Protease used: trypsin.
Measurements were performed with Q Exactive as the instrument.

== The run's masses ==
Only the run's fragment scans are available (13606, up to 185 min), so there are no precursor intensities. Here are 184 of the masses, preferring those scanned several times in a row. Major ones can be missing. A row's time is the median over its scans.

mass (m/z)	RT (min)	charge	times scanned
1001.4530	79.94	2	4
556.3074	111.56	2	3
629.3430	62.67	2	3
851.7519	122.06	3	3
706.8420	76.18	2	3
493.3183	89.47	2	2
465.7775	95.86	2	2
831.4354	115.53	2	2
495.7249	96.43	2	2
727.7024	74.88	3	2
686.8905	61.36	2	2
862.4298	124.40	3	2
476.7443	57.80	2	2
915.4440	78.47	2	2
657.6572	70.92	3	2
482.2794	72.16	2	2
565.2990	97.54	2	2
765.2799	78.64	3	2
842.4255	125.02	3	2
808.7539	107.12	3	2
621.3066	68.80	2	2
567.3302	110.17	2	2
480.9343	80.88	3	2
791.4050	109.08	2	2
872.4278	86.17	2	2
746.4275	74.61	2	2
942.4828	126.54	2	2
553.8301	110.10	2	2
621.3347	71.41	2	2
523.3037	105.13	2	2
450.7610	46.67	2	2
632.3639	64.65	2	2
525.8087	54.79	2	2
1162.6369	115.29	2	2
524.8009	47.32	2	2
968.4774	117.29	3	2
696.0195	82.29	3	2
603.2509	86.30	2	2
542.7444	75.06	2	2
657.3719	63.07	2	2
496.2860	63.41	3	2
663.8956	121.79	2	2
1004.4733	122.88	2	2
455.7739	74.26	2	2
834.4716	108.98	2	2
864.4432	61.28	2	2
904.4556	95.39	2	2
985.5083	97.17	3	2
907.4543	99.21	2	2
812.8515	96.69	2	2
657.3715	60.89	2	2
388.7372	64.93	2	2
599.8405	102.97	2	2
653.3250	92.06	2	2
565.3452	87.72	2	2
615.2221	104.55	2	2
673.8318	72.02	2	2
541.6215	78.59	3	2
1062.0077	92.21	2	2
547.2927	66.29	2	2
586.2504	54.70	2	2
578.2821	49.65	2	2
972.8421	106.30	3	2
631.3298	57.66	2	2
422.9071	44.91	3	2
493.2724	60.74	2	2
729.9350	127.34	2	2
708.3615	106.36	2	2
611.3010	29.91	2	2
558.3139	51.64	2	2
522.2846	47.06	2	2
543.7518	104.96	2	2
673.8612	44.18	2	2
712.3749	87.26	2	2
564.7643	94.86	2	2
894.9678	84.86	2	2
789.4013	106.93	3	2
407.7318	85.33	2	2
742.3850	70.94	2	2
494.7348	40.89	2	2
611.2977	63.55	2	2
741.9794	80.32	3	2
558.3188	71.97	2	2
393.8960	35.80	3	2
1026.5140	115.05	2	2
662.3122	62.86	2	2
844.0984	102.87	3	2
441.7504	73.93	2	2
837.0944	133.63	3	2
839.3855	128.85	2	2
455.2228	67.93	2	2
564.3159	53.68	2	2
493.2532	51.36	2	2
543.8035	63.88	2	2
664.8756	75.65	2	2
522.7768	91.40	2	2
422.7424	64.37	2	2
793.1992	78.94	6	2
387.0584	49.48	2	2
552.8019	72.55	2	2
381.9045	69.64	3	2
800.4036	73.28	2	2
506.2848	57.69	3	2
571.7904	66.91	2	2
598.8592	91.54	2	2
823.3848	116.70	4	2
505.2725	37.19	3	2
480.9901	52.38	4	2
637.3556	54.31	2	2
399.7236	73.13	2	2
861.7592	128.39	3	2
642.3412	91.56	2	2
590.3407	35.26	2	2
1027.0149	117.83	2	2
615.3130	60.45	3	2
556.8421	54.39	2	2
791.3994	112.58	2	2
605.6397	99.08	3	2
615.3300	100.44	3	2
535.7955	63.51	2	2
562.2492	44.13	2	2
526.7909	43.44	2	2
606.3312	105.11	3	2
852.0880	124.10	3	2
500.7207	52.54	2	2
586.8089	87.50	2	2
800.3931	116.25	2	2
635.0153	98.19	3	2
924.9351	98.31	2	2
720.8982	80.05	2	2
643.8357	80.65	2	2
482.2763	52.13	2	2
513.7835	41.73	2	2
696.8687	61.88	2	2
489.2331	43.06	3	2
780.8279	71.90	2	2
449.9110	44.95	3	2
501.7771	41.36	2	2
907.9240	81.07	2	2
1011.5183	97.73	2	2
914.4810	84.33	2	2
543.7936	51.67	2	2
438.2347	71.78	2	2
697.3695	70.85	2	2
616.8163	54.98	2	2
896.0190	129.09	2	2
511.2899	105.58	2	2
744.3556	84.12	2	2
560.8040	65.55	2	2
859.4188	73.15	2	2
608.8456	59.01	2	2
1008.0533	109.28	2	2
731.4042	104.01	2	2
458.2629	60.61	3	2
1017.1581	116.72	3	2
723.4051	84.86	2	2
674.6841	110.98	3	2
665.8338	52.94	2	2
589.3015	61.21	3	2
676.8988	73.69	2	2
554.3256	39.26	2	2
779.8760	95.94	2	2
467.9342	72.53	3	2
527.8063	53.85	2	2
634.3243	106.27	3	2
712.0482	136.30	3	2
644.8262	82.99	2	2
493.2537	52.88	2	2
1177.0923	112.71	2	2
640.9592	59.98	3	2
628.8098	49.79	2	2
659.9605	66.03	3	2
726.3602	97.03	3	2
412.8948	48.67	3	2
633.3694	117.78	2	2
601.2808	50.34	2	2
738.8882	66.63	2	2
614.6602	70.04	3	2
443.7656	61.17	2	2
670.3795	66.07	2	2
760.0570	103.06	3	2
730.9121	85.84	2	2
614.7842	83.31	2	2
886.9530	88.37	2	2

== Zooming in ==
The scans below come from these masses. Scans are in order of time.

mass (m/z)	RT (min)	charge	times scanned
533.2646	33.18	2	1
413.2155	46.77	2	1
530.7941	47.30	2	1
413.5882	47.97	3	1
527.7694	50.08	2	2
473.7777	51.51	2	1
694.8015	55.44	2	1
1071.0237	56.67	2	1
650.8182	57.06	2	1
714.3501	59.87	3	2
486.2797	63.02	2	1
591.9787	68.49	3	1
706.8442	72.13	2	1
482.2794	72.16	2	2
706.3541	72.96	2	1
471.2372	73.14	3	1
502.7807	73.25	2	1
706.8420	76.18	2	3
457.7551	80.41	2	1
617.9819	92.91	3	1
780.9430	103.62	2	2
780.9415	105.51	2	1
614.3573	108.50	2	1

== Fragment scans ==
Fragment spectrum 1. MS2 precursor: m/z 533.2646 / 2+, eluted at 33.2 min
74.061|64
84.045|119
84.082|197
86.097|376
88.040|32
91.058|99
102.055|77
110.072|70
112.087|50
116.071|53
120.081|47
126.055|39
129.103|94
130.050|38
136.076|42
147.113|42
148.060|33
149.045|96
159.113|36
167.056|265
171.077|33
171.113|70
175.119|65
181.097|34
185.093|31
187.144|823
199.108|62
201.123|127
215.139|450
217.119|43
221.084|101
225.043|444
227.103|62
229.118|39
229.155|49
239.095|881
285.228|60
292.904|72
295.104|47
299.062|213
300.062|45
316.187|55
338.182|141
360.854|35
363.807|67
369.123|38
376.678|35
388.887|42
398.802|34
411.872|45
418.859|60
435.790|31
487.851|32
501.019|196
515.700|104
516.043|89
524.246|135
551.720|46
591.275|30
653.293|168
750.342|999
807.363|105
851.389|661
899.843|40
Peptide candidates:
1) TITPEGEYR: 0.99
Peak identities: a1 74.061 | Imm-E-H2O 84.045 | Imm-L/I 86.097 | Imm-E 102.055 | Imm-R-NH3 112.087 | Imm-Y 136.076 | internal TP-CO 171.113 | y1 175.119 | internal TP-H2O 181.097 | a2 187.144 | internal TP 199.108 | b2 215.139 | internal PE 227.103 | b3 316.187 | y2 338.182 | y4 524.246 | y5 653.293 | y6 750.342 | y7 851.389

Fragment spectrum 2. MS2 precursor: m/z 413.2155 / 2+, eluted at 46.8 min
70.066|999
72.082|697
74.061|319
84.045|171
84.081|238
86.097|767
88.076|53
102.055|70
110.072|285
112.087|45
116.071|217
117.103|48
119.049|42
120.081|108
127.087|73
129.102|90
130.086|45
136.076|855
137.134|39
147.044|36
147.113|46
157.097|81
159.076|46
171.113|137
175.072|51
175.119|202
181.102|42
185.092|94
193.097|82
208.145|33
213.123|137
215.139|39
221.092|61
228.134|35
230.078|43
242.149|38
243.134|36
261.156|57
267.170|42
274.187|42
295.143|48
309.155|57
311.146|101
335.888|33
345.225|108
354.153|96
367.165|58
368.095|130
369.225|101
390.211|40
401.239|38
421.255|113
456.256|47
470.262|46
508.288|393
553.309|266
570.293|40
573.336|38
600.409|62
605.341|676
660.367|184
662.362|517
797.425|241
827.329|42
Peptide candidates:
1) YGPSFVR: 0.99
Peak identities: Imm-P 70.066 | Imm-V 72.082 | Imm-R-NH3 112.087 | Imm-F 120.081 | Imm-Y 136.076 | internal PS-CO 157.097 | y1 175.119 | internal PS 185.092 | a2 193.097 | b2 221.092 | y2 274.187 | y3 421.255 | y4 508.288 | y5 605.341 | y6 662.362

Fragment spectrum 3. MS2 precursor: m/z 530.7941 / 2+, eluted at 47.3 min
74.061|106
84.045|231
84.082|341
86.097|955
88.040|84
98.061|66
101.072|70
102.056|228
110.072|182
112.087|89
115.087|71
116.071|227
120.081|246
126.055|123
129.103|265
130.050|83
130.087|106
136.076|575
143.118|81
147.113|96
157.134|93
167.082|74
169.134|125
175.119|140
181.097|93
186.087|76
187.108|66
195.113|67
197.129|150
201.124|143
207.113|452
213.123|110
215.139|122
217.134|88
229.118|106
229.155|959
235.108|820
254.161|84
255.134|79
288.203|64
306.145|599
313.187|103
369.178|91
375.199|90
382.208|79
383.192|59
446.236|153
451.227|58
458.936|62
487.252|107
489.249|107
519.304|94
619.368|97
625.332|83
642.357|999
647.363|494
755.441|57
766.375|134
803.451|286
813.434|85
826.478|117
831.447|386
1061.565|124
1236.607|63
Peptide candidates:
1) AYAIPVANNK: 0.99
Peak identities: Imm-K-NH3 84.082 | Imm-L/I 86.097 | y1-H2O 129.103 | y1-NH3 130.087 | Imm-Y 136.076 | y1 147.113 | internal PV-CO 169.134 | internal AN 186.087 | internal PV 197.129 | a2 207.113 | b2 235.108 | b3 306.145 | y3 375.199 | internal PVAN 382.208 | y4 446.236 | y6-NH3 625.332 | y6 642.357 | y7 755.441 | y8 826.478

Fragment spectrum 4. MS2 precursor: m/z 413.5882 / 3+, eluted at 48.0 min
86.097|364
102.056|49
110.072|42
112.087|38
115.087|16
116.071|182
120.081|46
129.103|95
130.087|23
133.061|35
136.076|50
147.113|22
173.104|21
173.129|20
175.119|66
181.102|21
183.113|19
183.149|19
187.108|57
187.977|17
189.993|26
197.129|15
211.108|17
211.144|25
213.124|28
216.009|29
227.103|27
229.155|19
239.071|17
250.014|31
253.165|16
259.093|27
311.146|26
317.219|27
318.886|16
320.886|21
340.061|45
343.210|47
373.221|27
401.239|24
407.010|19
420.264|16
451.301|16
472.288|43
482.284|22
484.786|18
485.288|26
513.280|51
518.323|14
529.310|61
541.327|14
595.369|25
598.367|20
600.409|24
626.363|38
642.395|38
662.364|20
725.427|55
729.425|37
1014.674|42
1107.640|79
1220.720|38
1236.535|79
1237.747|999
Peptide candidates:
1) IRENIIRPAR selected as M+1: 0.95
Peak identities: Imm-L/I 86.097 | Imm-E 102.056 | Imm-R-NH3 112.087 | y1 175.119 | b2-NH3 253.165 | y3 343.210 | y7²⁺ 420.264 | y4-NH3 482.284 | y8²⁺ 484.786 | a4 485.288 | b4 513.280 | y5-NH3 595.369 | a5 598.367 | b5 626.363 | y9-NH3 1107.640 | parent 1237.747

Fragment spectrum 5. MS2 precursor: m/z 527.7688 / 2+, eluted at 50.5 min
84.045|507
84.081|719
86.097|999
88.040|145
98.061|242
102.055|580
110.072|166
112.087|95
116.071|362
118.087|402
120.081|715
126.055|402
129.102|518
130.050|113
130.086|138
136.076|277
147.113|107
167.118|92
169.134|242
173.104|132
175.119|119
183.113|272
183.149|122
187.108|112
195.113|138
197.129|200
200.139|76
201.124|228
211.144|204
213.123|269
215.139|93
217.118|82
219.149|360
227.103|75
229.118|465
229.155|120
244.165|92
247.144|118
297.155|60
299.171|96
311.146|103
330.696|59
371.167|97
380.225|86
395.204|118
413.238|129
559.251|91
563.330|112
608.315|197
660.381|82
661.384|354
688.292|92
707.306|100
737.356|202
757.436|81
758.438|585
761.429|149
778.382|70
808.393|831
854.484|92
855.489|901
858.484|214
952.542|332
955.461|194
Peptide candidates:
1) VFAENVYGR: 0.90
Peak identities: Imm-E-H2O 84.045 | Imm-E 102.055 | Imm-R-NH3 112.087 | Imm-F 120.081 | Imm-Y 136.076 | y1 175.119 | a2 219.149 | b2 247.144 | y3 395.204 | y5 608.315 | y6 737.356 | y7 808.393 | y8 955.461

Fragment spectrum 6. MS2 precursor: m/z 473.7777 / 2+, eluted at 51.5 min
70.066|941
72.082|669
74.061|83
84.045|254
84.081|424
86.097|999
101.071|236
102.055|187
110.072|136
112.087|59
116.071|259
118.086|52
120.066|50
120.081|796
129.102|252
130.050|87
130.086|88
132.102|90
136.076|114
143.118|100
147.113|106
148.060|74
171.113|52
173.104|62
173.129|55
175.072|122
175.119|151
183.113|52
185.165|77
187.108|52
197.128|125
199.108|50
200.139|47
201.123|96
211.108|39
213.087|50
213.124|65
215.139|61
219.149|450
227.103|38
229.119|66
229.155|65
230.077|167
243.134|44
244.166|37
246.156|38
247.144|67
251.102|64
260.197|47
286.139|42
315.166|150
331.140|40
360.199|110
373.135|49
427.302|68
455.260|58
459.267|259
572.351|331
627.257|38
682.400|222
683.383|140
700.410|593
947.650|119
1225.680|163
Peptide candidates:
1) FVQIVNAR: 0.99
Peak identities: Imm-V 72.082 | Imm-Q-NH3 84.045 | Imm-L/I 86.097 | Imm-Q 101.071 | Imm-R-NH3 112.087 | Imm-F 120.081 | y1 175.119 | a2 219.149 | y2 246.156 | b2 247.144 | y3 360.199 | internal QIVN 455.260 | y4 459.267 | y5 572.351 | b6-H2O 683.383 | y6 700.410

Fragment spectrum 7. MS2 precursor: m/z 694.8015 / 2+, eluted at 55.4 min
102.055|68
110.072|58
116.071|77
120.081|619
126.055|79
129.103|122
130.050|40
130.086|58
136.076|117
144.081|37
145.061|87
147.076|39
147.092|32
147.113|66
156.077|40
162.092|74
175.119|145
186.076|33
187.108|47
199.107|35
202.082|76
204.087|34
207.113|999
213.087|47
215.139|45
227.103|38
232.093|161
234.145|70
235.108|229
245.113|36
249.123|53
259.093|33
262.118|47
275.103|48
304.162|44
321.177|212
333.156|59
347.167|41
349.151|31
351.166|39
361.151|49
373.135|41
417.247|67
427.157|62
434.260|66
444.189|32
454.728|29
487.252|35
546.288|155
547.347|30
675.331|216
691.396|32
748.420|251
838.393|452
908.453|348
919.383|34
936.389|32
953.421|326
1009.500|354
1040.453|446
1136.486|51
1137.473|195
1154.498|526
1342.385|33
Peptide candidates:
1) SFNSDYEEIER: 0.99
Peak identities: Imm-E 102.055 | Imm-F 120.081 | Imm-Y 136.076 | y1 175.119 | internal NS 202.082 | a2 207.113 | b2 235.108 | internal EE 259.093 | internal FN 262.118 | y2 304.162 | b3 349.151 | y3 417.247 | y4 546.288 | y5 675.331 | y6 838.393 | y7-NH3 936.389 | y7 953.421 | y8 1040.453 | y9-H2O 1136.486 | y9-NH3 1137.473 | y9 1154.498

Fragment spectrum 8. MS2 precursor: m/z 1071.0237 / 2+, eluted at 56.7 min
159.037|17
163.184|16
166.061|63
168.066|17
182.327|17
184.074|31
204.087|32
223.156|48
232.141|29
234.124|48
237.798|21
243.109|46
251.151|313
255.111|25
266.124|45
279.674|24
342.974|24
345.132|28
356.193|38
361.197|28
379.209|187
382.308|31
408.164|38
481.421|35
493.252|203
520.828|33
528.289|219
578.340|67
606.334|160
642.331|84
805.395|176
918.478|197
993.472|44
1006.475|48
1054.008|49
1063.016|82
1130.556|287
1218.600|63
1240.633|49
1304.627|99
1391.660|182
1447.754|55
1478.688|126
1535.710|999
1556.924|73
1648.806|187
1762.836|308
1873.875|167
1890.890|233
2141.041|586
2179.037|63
Peptide candidates:
1) LHQNIGSSSSPDIYNPQAGR: 0.99
Peak identities: a2 223.156 | y2 232.141 | internal QN 243.109 | b2 251.151 | internal HQ 266.124 | internal QNI 356.193 | b3-H2O 361.197 | b3 379.209 | b4 493.252 | y5 528.289 | a5 578.340 | b5 606.334 | y6 642.331 | y7 805.395 | y8 918.478 | b10-H2O 993.472 | y10 1130.556 | y12 1304.627 | y13 1391.660 | y14 1478.688 | y15 1535.710 | y16 1648.806 | y17 1762.836 | y18-NH3 1873.875 | y18 1890.890 | parent 2141.041

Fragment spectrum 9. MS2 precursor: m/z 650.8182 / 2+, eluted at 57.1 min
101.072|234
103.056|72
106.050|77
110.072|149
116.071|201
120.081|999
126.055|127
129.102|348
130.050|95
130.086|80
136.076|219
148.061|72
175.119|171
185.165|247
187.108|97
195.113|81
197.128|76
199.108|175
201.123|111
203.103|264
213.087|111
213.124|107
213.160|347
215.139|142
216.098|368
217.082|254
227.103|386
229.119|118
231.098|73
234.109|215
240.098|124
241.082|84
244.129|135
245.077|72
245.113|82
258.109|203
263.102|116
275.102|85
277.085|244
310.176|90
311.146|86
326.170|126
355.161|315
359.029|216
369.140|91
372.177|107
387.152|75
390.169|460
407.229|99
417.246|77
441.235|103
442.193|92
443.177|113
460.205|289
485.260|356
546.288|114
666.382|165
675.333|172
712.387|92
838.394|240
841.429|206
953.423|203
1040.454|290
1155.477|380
Peptide candidates:
1) VLLEEQEPEQS: 0.99
Peak identities: Imm-Q 101.072 | y1 106.050 | a2 185.165 | b2 213.160 | y2-H2O 216.098 | y2-NH3 217.082 | y2 234.109 | y4-H2O 442.193 | y4-NH3 443.177 | y4 460.205 | b6 712.387 | b7 841.429

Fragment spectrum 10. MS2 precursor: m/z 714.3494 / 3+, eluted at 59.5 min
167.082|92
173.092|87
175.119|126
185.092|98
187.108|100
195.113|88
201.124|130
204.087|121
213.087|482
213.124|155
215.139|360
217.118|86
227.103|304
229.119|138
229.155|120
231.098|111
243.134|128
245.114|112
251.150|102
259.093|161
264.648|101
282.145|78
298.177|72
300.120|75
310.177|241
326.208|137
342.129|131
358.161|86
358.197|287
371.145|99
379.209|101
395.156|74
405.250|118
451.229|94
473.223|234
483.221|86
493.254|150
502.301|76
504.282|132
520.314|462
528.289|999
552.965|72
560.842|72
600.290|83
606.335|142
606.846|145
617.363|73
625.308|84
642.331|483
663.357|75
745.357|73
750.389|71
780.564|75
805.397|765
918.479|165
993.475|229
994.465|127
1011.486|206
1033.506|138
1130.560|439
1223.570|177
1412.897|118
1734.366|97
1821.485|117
Same neutral mass as scan 8, at another charge, but 3 min later. Shared peaks include that scan's b3, b4, b5, y5, y6, y7, y8 and y10.
Peptide candidates:
1) LHQNIGSSSSPDIYNPQAGR: 0.99
Peak identities: internal SP-H2O 167.082 | y1 175.119 | internal SP 185.092 | internal DI-CO 201.124 | internal PD 213.087 | internal DI 229.119 | b2 251.150 | y5²⁺ 264.648 | internal SPD 300.120 | b3 379.209 | y8-NH3²⁺ 451.229 | b4 493.254 | y5 528.289 | y11-H2O²⁺ 600.290 | b5 606.335 | y6-NH3 625.308 | y6 642.331 | b6 663.357 | b7 750.389 | y7 805.397 | y8 918.479 | b10-H2O 993.475 | b10-NH3 994.465 | b10 1011.486 | y9 1033.506 | y10 1130.560 | b12 1223.570

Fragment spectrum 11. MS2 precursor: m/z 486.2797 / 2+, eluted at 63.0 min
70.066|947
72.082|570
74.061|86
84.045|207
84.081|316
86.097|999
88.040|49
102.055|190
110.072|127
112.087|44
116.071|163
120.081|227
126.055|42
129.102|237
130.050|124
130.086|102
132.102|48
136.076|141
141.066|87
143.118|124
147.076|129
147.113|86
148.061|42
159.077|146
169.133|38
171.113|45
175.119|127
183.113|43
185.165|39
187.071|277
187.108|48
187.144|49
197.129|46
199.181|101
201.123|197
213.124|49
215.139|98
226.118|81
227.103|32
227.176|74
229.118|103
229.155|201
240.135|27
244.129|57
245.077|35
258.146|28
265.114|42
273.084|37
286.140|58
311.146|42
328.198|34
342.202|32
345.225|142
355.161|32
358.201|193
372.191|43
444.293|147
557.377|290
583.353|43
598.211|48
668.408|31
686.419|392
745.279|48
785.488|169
Peptide candidates:
1) GEVELVGLR: 0.99
Peak identities: Imm-V 72.082 | Imm-E-H2O 84.045 | Imm-L/I 86.097 | Imm-E 102.055 | Imm-R-NH3 112.087 | a2 159.077 | y1 175.119 | b2 187.071 | a3 258.146 | b3 286.140 | y3-NH3 328.198 | internal VEL 342.202 | y3 345.225 | y4 444.293 | y5 557.377 | y6-H2O 668.408 | y6 686.419 | y7 785.488

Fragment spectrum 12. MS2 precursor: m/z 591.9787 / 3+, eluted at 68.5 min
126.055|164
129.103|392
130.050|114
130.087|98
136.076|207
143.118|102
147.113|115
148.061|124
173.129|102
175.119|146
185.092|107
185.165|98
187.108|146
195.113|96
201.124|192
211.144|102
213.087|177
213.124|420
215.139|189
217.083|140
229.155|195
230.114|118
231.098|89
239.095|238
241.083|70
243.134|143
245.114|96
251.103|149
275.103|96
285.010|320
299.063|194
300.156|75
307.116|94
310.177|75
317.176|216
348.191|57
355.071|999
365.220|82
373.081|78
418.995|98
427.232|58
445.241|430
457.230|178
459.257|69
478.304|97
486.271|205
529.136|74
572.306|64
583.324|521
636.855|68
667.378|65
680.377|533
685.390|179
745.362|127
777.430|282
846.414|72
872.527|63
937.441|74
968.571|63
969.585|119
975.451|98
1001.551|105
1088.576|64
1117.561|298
Peptide candidates:
1) IKSEGGLIETWNPSNK selected as M+1: 0.90
Peak identities: y1-H2O 129.103 | y1-NH3 130.087 | y1 147.113 | y3 348.191 | y4-H2O 427.232 | y4 445.241 | b6 572.306 | b7-H2O 667.378 | b7 685.390 | y6 745.362 | y7 846.414 | y8 975.451

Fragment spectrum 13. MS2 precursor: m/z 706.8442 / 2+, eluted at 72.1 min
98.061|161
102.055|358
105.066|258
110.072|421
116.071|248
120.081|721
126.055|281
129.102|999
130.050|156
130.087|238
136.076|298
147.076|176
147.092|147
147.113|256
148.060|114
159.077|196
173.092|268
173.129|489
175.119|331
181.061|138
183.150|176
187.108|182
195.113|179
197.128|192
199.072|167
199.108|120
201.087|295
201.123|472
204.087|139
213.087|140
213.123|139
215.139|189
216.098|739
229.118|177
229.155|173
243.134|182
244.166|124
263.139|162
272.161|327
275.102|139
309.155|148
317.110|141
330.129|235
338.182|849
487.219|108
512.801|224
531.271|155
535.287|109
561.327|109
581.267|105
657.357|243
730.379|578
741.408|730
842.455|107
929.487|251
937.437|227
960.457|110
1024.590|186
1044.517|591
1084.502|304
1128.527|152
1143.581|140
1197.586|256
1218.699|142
Peptide candidates:
1) SQLFENLQN[Deamidated]YR: 0.95
Peak identities: Imm-E 102.055 | Imm-F 120.081 | Imm-Y 136.076 | y1 175.119 | b2-NH3 199.072 | b2 216.098 | y2 338.182 | y4 581.267 | y7 937.437 | y8 1084.502 | y9 1197.586

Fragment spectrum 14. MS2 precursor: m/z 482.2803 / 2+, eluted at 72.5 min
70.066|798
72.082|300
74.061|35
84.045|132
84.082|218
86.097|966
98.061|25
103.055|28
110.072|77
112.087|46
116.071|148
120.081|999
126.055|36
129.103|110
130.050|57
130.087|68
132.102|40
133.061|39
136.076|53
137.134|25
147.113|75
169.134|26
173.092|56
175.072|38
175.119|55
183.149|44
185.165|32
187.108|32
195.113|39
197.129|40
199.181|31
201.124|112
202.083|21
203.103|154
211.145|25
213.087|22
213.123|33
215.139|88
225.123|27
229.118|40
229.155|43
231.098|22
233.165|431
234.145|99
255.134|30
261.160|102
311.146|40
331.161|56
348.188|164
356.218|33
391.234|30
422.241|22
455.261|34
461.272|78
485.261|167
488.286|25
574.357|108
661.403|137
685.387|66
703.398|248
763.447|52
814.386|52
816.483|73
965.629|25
Peptide candidates:
1) IFEILSNK: 0.98
Peak identities: Imm-E-H2O 84.045 | Imm-K-NH3 84.082 | Imm-L/I 86.097 | Imm-F 120.081 | y1-H2O 129.103 | y1-NH3 130.087 | y1 147.113 | internal LS 201.124 | internal SN 202.083 | a2 233.165 | b2 261.160 | y3-NH3 331.161 | y3 348.188 | internal EIL 356.218 | y4 461.272 | y5 574.357 | b6-H2O 685.387 | b6 703.398

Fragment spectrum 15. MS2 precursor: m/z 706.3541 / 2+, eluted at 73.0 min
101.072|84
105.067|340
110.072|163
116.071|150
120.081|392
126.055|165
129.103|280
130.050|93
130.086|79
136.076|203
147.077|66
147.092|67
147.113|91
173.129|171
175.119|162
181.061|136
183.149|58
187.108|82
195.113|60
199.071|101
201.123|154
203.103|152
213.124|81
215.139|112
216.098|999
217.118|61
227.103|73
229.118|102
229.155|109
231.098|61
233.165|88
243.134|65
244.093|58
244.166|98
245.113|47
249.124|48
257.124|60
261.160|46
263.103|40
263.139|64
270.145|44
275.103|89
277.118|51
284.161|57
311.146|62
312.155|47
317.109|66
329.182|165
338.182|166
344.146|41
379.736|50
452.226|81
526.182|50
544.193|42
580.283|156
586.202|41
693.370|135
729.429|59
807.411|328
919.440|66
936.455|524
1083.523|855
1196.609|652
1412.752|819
Relative to scan 13, this peptide measures about 0.98 Da lighter. Shared peaks include scan 13's b2, y1 and y2. Shifted by that mass: that scan's y4 to 580.283, y7 to 936.455, y8 to 1083.523, y9 to 1196.609.
Peptide candidates:
1) SQLFENLQNYR: 0.99
Peak identities: Imm-Q 101.072 | Imm-F 120.081 | Imm-Y 136.076 | y1 175.119 | b2-NH3 199.071 | b2 216.098 | internal LF-CO 233.165 | internal EN 244.093 | internal FE-CO 249.124 | internal LF 261.160 | internal FE 277.118 | b3-NH3 312.155 | b3 329.182 | y2 338.182 | y3 452.226 | y4 580.283 | y5 693.370 | y6 807.411 | y7 936.455 | y8 1083.523 | y9 1196.609

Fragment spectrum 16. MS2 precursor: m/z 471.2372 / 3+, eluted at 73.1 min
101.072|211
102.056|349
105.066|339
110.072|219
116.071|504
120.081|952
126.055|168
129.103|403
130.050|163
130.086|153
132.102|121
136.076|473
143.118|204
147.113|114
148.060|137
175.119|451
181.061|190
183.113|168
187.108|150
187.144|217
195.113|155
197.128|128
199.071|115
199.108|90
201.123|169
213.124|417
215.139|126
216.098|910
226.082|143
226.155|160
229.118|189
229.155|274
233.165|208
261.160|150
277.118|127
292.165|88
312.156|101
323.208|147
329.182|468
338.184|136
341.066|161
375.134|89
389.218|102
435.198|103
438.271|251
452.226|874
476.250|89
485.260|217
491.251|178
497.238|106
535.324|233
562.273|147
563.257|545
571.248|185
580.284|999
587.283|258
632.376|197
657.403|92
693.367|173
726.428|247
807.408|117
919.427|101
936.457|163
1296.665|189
The same neutral mass as scan 15, at another charge and at about the same time. The peaks in common include scan 15's b3, y1, y2, y3, y4, y5, y6 and y7.
Peptide candidates:
1) SQLFENLQNYR: 0.99
Peak identities: Imm-Q 101.072 | Imm-E 102.056 | Imm-F 120.081 | Imm-Y 136.076 | y1 175.119 | b2-NH3 199.071 | b2 216.098 | internal LF-CO 233.165 | internal LF 261.160 | internal FE 277.118 | b3-NH3 312.156 | b3 329.182 | y2 338.184 | internal QLF 389.218 | y3-NH3 435.198 | y3 452.226 | b4 476.250 | y4-H2O 562.273 | y4-NH3 563.257 | y4 580.284 | b5-H2O 587.283 | y5 693.367 | y6 807.408 | y7-NH3 919.427 | y7 936.457

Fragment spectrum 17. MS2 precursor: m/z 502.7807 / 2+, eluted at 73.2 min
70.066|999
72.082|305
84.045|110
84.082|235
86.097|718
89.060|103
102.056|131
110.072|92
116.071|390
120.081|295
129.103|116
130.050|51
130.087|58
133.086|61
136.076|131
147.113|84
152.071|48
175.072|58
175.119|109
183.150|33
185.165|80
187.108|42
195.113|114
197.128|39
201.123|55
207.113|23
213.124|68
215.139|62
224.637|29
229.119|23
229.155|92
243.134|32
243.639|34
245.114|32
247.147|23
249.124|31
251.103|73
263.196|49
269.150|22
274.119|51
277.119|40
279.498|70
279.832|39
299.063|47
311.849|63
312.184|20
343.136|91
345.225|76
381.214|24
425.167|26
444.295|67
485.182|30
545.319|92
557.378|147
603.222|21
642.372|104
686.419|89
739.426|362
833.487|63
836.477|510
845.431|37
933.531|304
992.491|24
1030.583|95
Peptide candidates:
1) GNFELVGLR: 0.85
Peak identities: Imm-V 72.082 | Imm-E-H2O 84.045 | Imm-L/I 86.097 | Imm-E 102.056 | Imm-F 120.081 | y1 175.119 | y3 345.225 | y4 444.295 | y5 557.378 | y6 686.419 | y7 833.487

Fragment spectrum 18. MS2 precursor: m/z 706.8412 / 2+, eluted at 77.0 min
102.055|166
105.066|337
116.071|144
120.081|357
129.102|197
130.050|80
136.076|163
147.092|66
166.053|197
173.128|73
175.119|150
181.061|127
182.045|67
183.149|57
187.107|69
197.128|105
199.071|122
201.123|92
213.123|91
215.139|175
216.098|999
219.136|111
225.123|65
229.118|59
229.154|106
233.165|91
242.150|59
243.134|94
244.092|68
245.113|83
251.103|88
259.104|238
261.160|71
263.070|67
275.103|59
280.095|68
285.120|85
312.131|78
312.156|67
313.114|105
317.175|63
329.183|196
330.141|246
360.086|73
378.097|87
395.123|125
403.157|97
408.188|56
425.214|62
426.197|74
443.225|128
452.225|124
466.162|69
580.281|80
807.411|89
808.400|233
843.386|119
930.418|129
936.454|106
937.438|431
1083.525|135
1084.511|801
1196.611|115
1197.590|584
The same precursor as scan 13, but 5 min later. A modification may sit on another residue here, which would move the fragments between the two sites. Recurring here: that scan's b2, y1, y7, y8 and y9.
Peptide candidates:
1) SQLFEN[Deamidated]LQNYR: 0.90
Peak identities: Imm-E 102.055 | Imm-F 120.081 | Imm-Y 136.076 | y1 175.119 | b2-NH3 199.071 | internal N[Deamidated]L-CO 201.123 | b2 216.098 | internal N[Deamidated]L 229.118 | internal LF-CO 233.165 | internal QL 242.150 | internal LF 261.160 | b3-NH3 312.156 | b3 329.183 | y3 452.225 | y4 580.281 | y6 808.400 | y7 937.438 | y8 1084.511 | y9 1197.590

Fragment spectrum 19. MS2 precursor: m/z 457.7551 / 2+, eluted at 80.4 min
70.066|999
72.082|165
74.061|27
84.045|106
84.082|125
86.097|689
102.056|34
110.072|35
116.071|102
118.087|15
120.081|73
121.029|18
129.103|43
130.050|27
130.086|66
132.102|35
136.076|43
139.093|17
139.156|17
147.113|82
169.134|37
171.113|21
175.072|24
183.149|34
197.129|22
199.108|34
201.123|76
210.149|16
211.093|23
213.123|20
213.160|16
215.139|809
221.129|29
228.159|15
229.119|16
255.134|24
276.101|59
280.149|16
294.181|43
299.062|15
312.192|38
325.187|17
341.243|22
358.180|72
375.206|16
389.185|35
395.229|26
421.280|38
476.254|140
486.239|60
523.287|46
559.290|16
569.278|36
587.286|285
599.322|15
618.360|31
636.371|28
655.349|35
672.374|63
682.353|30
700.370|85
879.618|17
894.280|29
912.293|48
Peptide candidates:
1) TPLM[Oxidation]QLPV: 0.98
Peak identities: Imm-P 70.066 | Imm-V 72.082 | a1 74.061 | Imm-Q-NH3 84.045 | Imm-L/I 86.097 | y1 118.087 | a2 171.113 | y2-H2O 197.129 | b2 199.108 | y2 215.139 | internal M[Oxidation]Q 276.101 | b3-H2O 294.181 | b3 312.192 | internal PLM[Oxidation] 358.180 | internal LM[Oxidation]Q 389.185 | b4-CH4SO 395.229 | internal PLM[Oxidation]Q 486.239 | b5-CH4SO 523.287 | a5 559.290 | b5-H2O 569.278 | b5 587.286 | internal PLM[Oxidation]QL 599.322 | b6-CH4SO 636.371 | a6 672.374 | b6-H2O 682.353 | b6 700.370

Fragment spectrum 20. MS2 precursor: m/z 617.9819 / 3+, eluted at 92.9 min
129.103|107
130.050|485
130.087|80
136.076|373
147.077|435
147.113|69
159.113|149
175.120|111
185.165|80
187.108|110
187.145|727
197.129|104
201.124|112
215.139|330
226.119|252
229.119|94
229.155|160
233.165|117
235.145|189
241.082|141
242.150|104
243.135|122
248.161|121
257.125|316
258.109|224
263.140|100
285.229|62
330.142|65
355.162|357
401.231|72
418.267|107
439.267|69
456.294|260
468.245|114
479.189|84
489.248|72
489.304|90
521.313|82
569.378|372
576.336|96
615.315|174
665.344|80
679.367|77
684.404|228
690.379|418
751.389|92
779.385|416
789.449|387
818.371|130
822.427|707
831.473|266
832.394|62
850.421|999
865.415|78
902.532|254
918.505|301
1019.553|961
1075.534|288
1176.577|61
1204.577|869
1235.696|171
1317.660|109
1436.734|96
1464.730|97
Peptide candidates:
1) RPFYTNAPQEIFIQQ: 0.99
Peak identities: y1-NH3 130.050 | Imm-Y 136.076 | y1 147.077 | y2-H2O 257.125 | y2-NH3 258.109 | internal PQE 355.162 | b3 401.231 | internal PQEI 468.245 | internal PQEIF 615.315 | b5 665.344 | a6 751.389 | b6 779.385 | a7 822.427 | b7 850.421 | b9 1075.534 | a10 1176.577 | b10 1204.577 | b11 1317.660 | a12 1436.734 | b12 1464.730

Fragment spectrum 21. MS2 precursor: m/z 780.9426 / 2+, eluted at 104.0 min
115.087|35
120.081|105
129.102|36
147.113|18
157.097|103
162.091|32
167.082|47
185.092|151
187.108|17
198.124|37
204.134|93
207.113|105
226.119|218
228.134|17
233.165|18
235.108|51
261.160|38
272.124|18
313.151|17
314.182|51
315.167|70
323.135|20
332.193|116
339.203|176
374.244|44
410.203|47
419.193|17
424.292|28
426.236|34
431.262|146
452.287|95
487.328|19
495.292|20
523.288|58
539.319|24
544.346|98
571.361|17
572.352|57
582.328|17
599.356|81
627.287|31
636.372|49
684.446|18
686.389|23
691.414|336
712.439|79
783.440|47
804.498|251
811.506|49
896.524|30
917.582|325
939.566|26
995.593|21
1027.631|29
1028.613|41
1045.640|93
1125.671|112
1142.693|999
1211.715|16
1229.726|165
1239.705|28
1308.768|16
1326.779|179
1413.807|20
Peptide candidates:
1) FSPSPQLIFIVQGK: 0.99
Peak identities: Imm-F 120.081 | y1-H2O 129.102 | y1 147.113 | internal SP-CO 157.097 | internal SP-H2O 167.082 | internal SP 185.092 | y2-NH3 187.108 | internal PQ-CO 198.124 | y2 204.134 | a2 207.113 | internal PQ 226.119 | internal VQ 228.134 | internal IF-CO 233.165 | b2 235.108 | internal IF 261.160 | internal SPS 272.124 | internal SPQ 313.151 | y3-H2O 314.182 | y3-NH3 315.167 | y3 332.193 | internal PQL 339.203 | internal LIF 374.244 | internal PSPQ 410.203 | b4 419.193 | internal SPQL 426.236 | y4 431.262 | internal PQLI 452.287 | internal LIFI 487.328 | internal PSPQL 523.288 | y5 544.346 | internal PQLIF 599.356 | internal PSPQLI 636.372 | y6 691.414 | internal PQLIFI 712.439 | y7 804.498 | y8 917.582 | y9-NH3 1028.613 | y9 1045.640 | y10-NH3 1125.671 | y10 1142.693 | y11-H2O 1211.715 | y11 1229.726 | y12-H2O 1308.768 | y12 1326.779 | y13 1413.807

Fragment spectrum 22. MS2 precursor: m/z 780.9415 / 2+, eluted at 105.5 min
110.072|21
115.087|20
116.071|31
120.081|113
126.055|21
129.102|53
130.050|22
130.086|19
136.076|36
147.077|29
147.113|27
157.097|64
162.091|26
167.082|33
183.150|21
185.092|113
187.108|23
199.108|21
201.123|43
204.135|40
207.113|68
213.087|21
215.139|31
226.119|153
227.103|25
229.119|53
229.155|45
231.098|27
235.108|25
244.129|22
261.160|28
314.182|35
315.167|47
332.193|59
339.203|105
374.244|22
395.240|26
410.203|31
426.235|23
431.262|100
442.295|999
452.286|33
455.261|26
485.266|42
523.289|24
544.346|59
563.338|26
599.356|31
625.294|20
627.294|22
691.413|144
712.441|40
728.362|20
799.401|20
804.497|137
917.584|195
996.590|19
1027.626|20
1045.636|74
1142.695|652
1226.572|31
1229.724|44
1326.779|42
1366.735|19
Same precursor as scan 21, but 2 min later. The peaks in common include that scan's y5, y6, y7, y8, y9, y10, y11 and y12.
Peptide candidates:
1) FSPSPQLIFIVQGK: 0.99
Peak identities: Imm-F 120.081 | y1-H2O 129.102 | y1-NH3 130.086 | y1 147.113 | internal SP-CO 157.097 | internal SP-H2O 167.082 | internal SP 185.092 | y2-NH3 187.108 | y2 204.135 | a2 207.113 | internal PQ 226.119 | b2 235.108 | internal IF 261.160 | y3-H2O 314.182 | y3-NH3 315.167 | y3 332.193 | internal PQL 339.203 | internal LIF 374.244 | internal PSPQ 410.203 | internal SPQL 426.235 | y4 431.262 | internal PQLI 452.286 | internal PSPQL 523.289 | y5 544.346 | y10-NH3²⁺ 563.338 | internal PQLIF 599.356 | y6 691.413 | internal PQLIFI 712.441 | y7 804.497 | y8 917.584 | y9 1045.636 | y10 1142.695 | y11 1229.724 | y12 1326.779

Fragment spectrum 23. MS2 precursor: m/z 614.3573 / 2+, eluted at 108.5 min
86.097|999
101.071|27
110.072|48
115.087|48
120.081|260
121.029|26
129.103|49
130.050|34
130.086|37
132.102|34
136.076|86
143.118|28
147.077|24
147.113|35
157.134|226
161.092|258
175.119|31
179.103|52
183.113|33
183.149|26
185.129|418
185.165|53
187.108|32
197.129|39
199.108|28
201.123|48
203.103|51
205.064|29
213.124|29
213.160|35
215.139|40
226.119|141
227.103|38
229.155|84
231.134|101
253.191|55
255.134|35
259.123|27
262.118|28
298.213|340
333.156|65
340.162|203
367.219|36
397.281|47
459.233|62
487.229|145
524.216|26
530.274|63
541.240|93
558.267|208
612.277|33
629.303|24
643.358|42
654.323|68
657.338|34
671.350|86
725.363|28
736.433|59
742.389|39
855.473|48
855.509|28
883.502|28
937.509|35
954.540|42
Peptide candidates:
1) ALIVPQNFAIAA: 0.99
Peak identities: Imm-L/I 86.097 | Imm-Q 101.071 | Imm-F 120.081 | a2 157.134 | y2 161.092 | b2 185.129 | internal IV-CO 185.165 | internal VP 197.129 | internal IV 213.160 | internal PQ 226.119 | internal NF 262.118 | b3 298.213 | internal NFA 333.156 | internal PQN 340.162 | b4 397.281 | internal PQNF 487.229 | internal PQNFA 558.267 | internal PQNFAI 671.350 | b7 736.433 | a8 855.509 | b8 883.502 | b9-NH3 937.509 | b9 954.540

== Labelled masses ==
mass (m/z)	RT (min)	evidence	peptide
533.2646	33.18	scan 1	TITPEGEYR
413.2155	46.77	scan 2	YGPSFVR
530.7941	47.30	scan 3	AYAIPVANNK
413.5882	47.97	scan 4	IRENIIRPAR selected as M+1
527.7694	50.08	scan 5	VFAENVYGR
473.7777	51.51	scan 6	FVQIVNAR
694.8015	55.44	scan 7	SFNSDYEEIER
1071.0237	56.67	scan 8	LHQNIGSSSSPDIYNPQAGR
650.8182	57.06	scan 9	VLLEEQEPEQS
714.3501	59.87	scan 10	LHQNIGSSSSPDIYNPQAGR
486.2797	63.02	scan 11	GEVELVGLR
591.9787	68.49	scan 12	IKSEGGLIETWNPSNK selected as M+1
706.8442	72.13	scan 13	SQLFENLQN[Deamidated]YR
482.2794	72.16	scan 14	IFEILSNK
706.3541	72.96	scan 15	SQLFENLQNYR
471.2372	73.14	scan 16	SQLFENLQNYR
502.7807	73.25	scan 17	GNFELVGLR
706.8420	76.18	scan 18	SQLFEN[Deamidated]LQNYR
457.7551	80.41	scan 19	TPLM[Oxidation]QLPV
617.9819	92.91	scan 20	RPFYTNAPQEIFIQQ
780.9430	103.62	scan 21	FSPSPQLIFIVQGK
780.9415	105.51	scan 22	FSPSPQLIFIVQGK
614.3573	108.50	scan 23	ALIVPQNFAIAA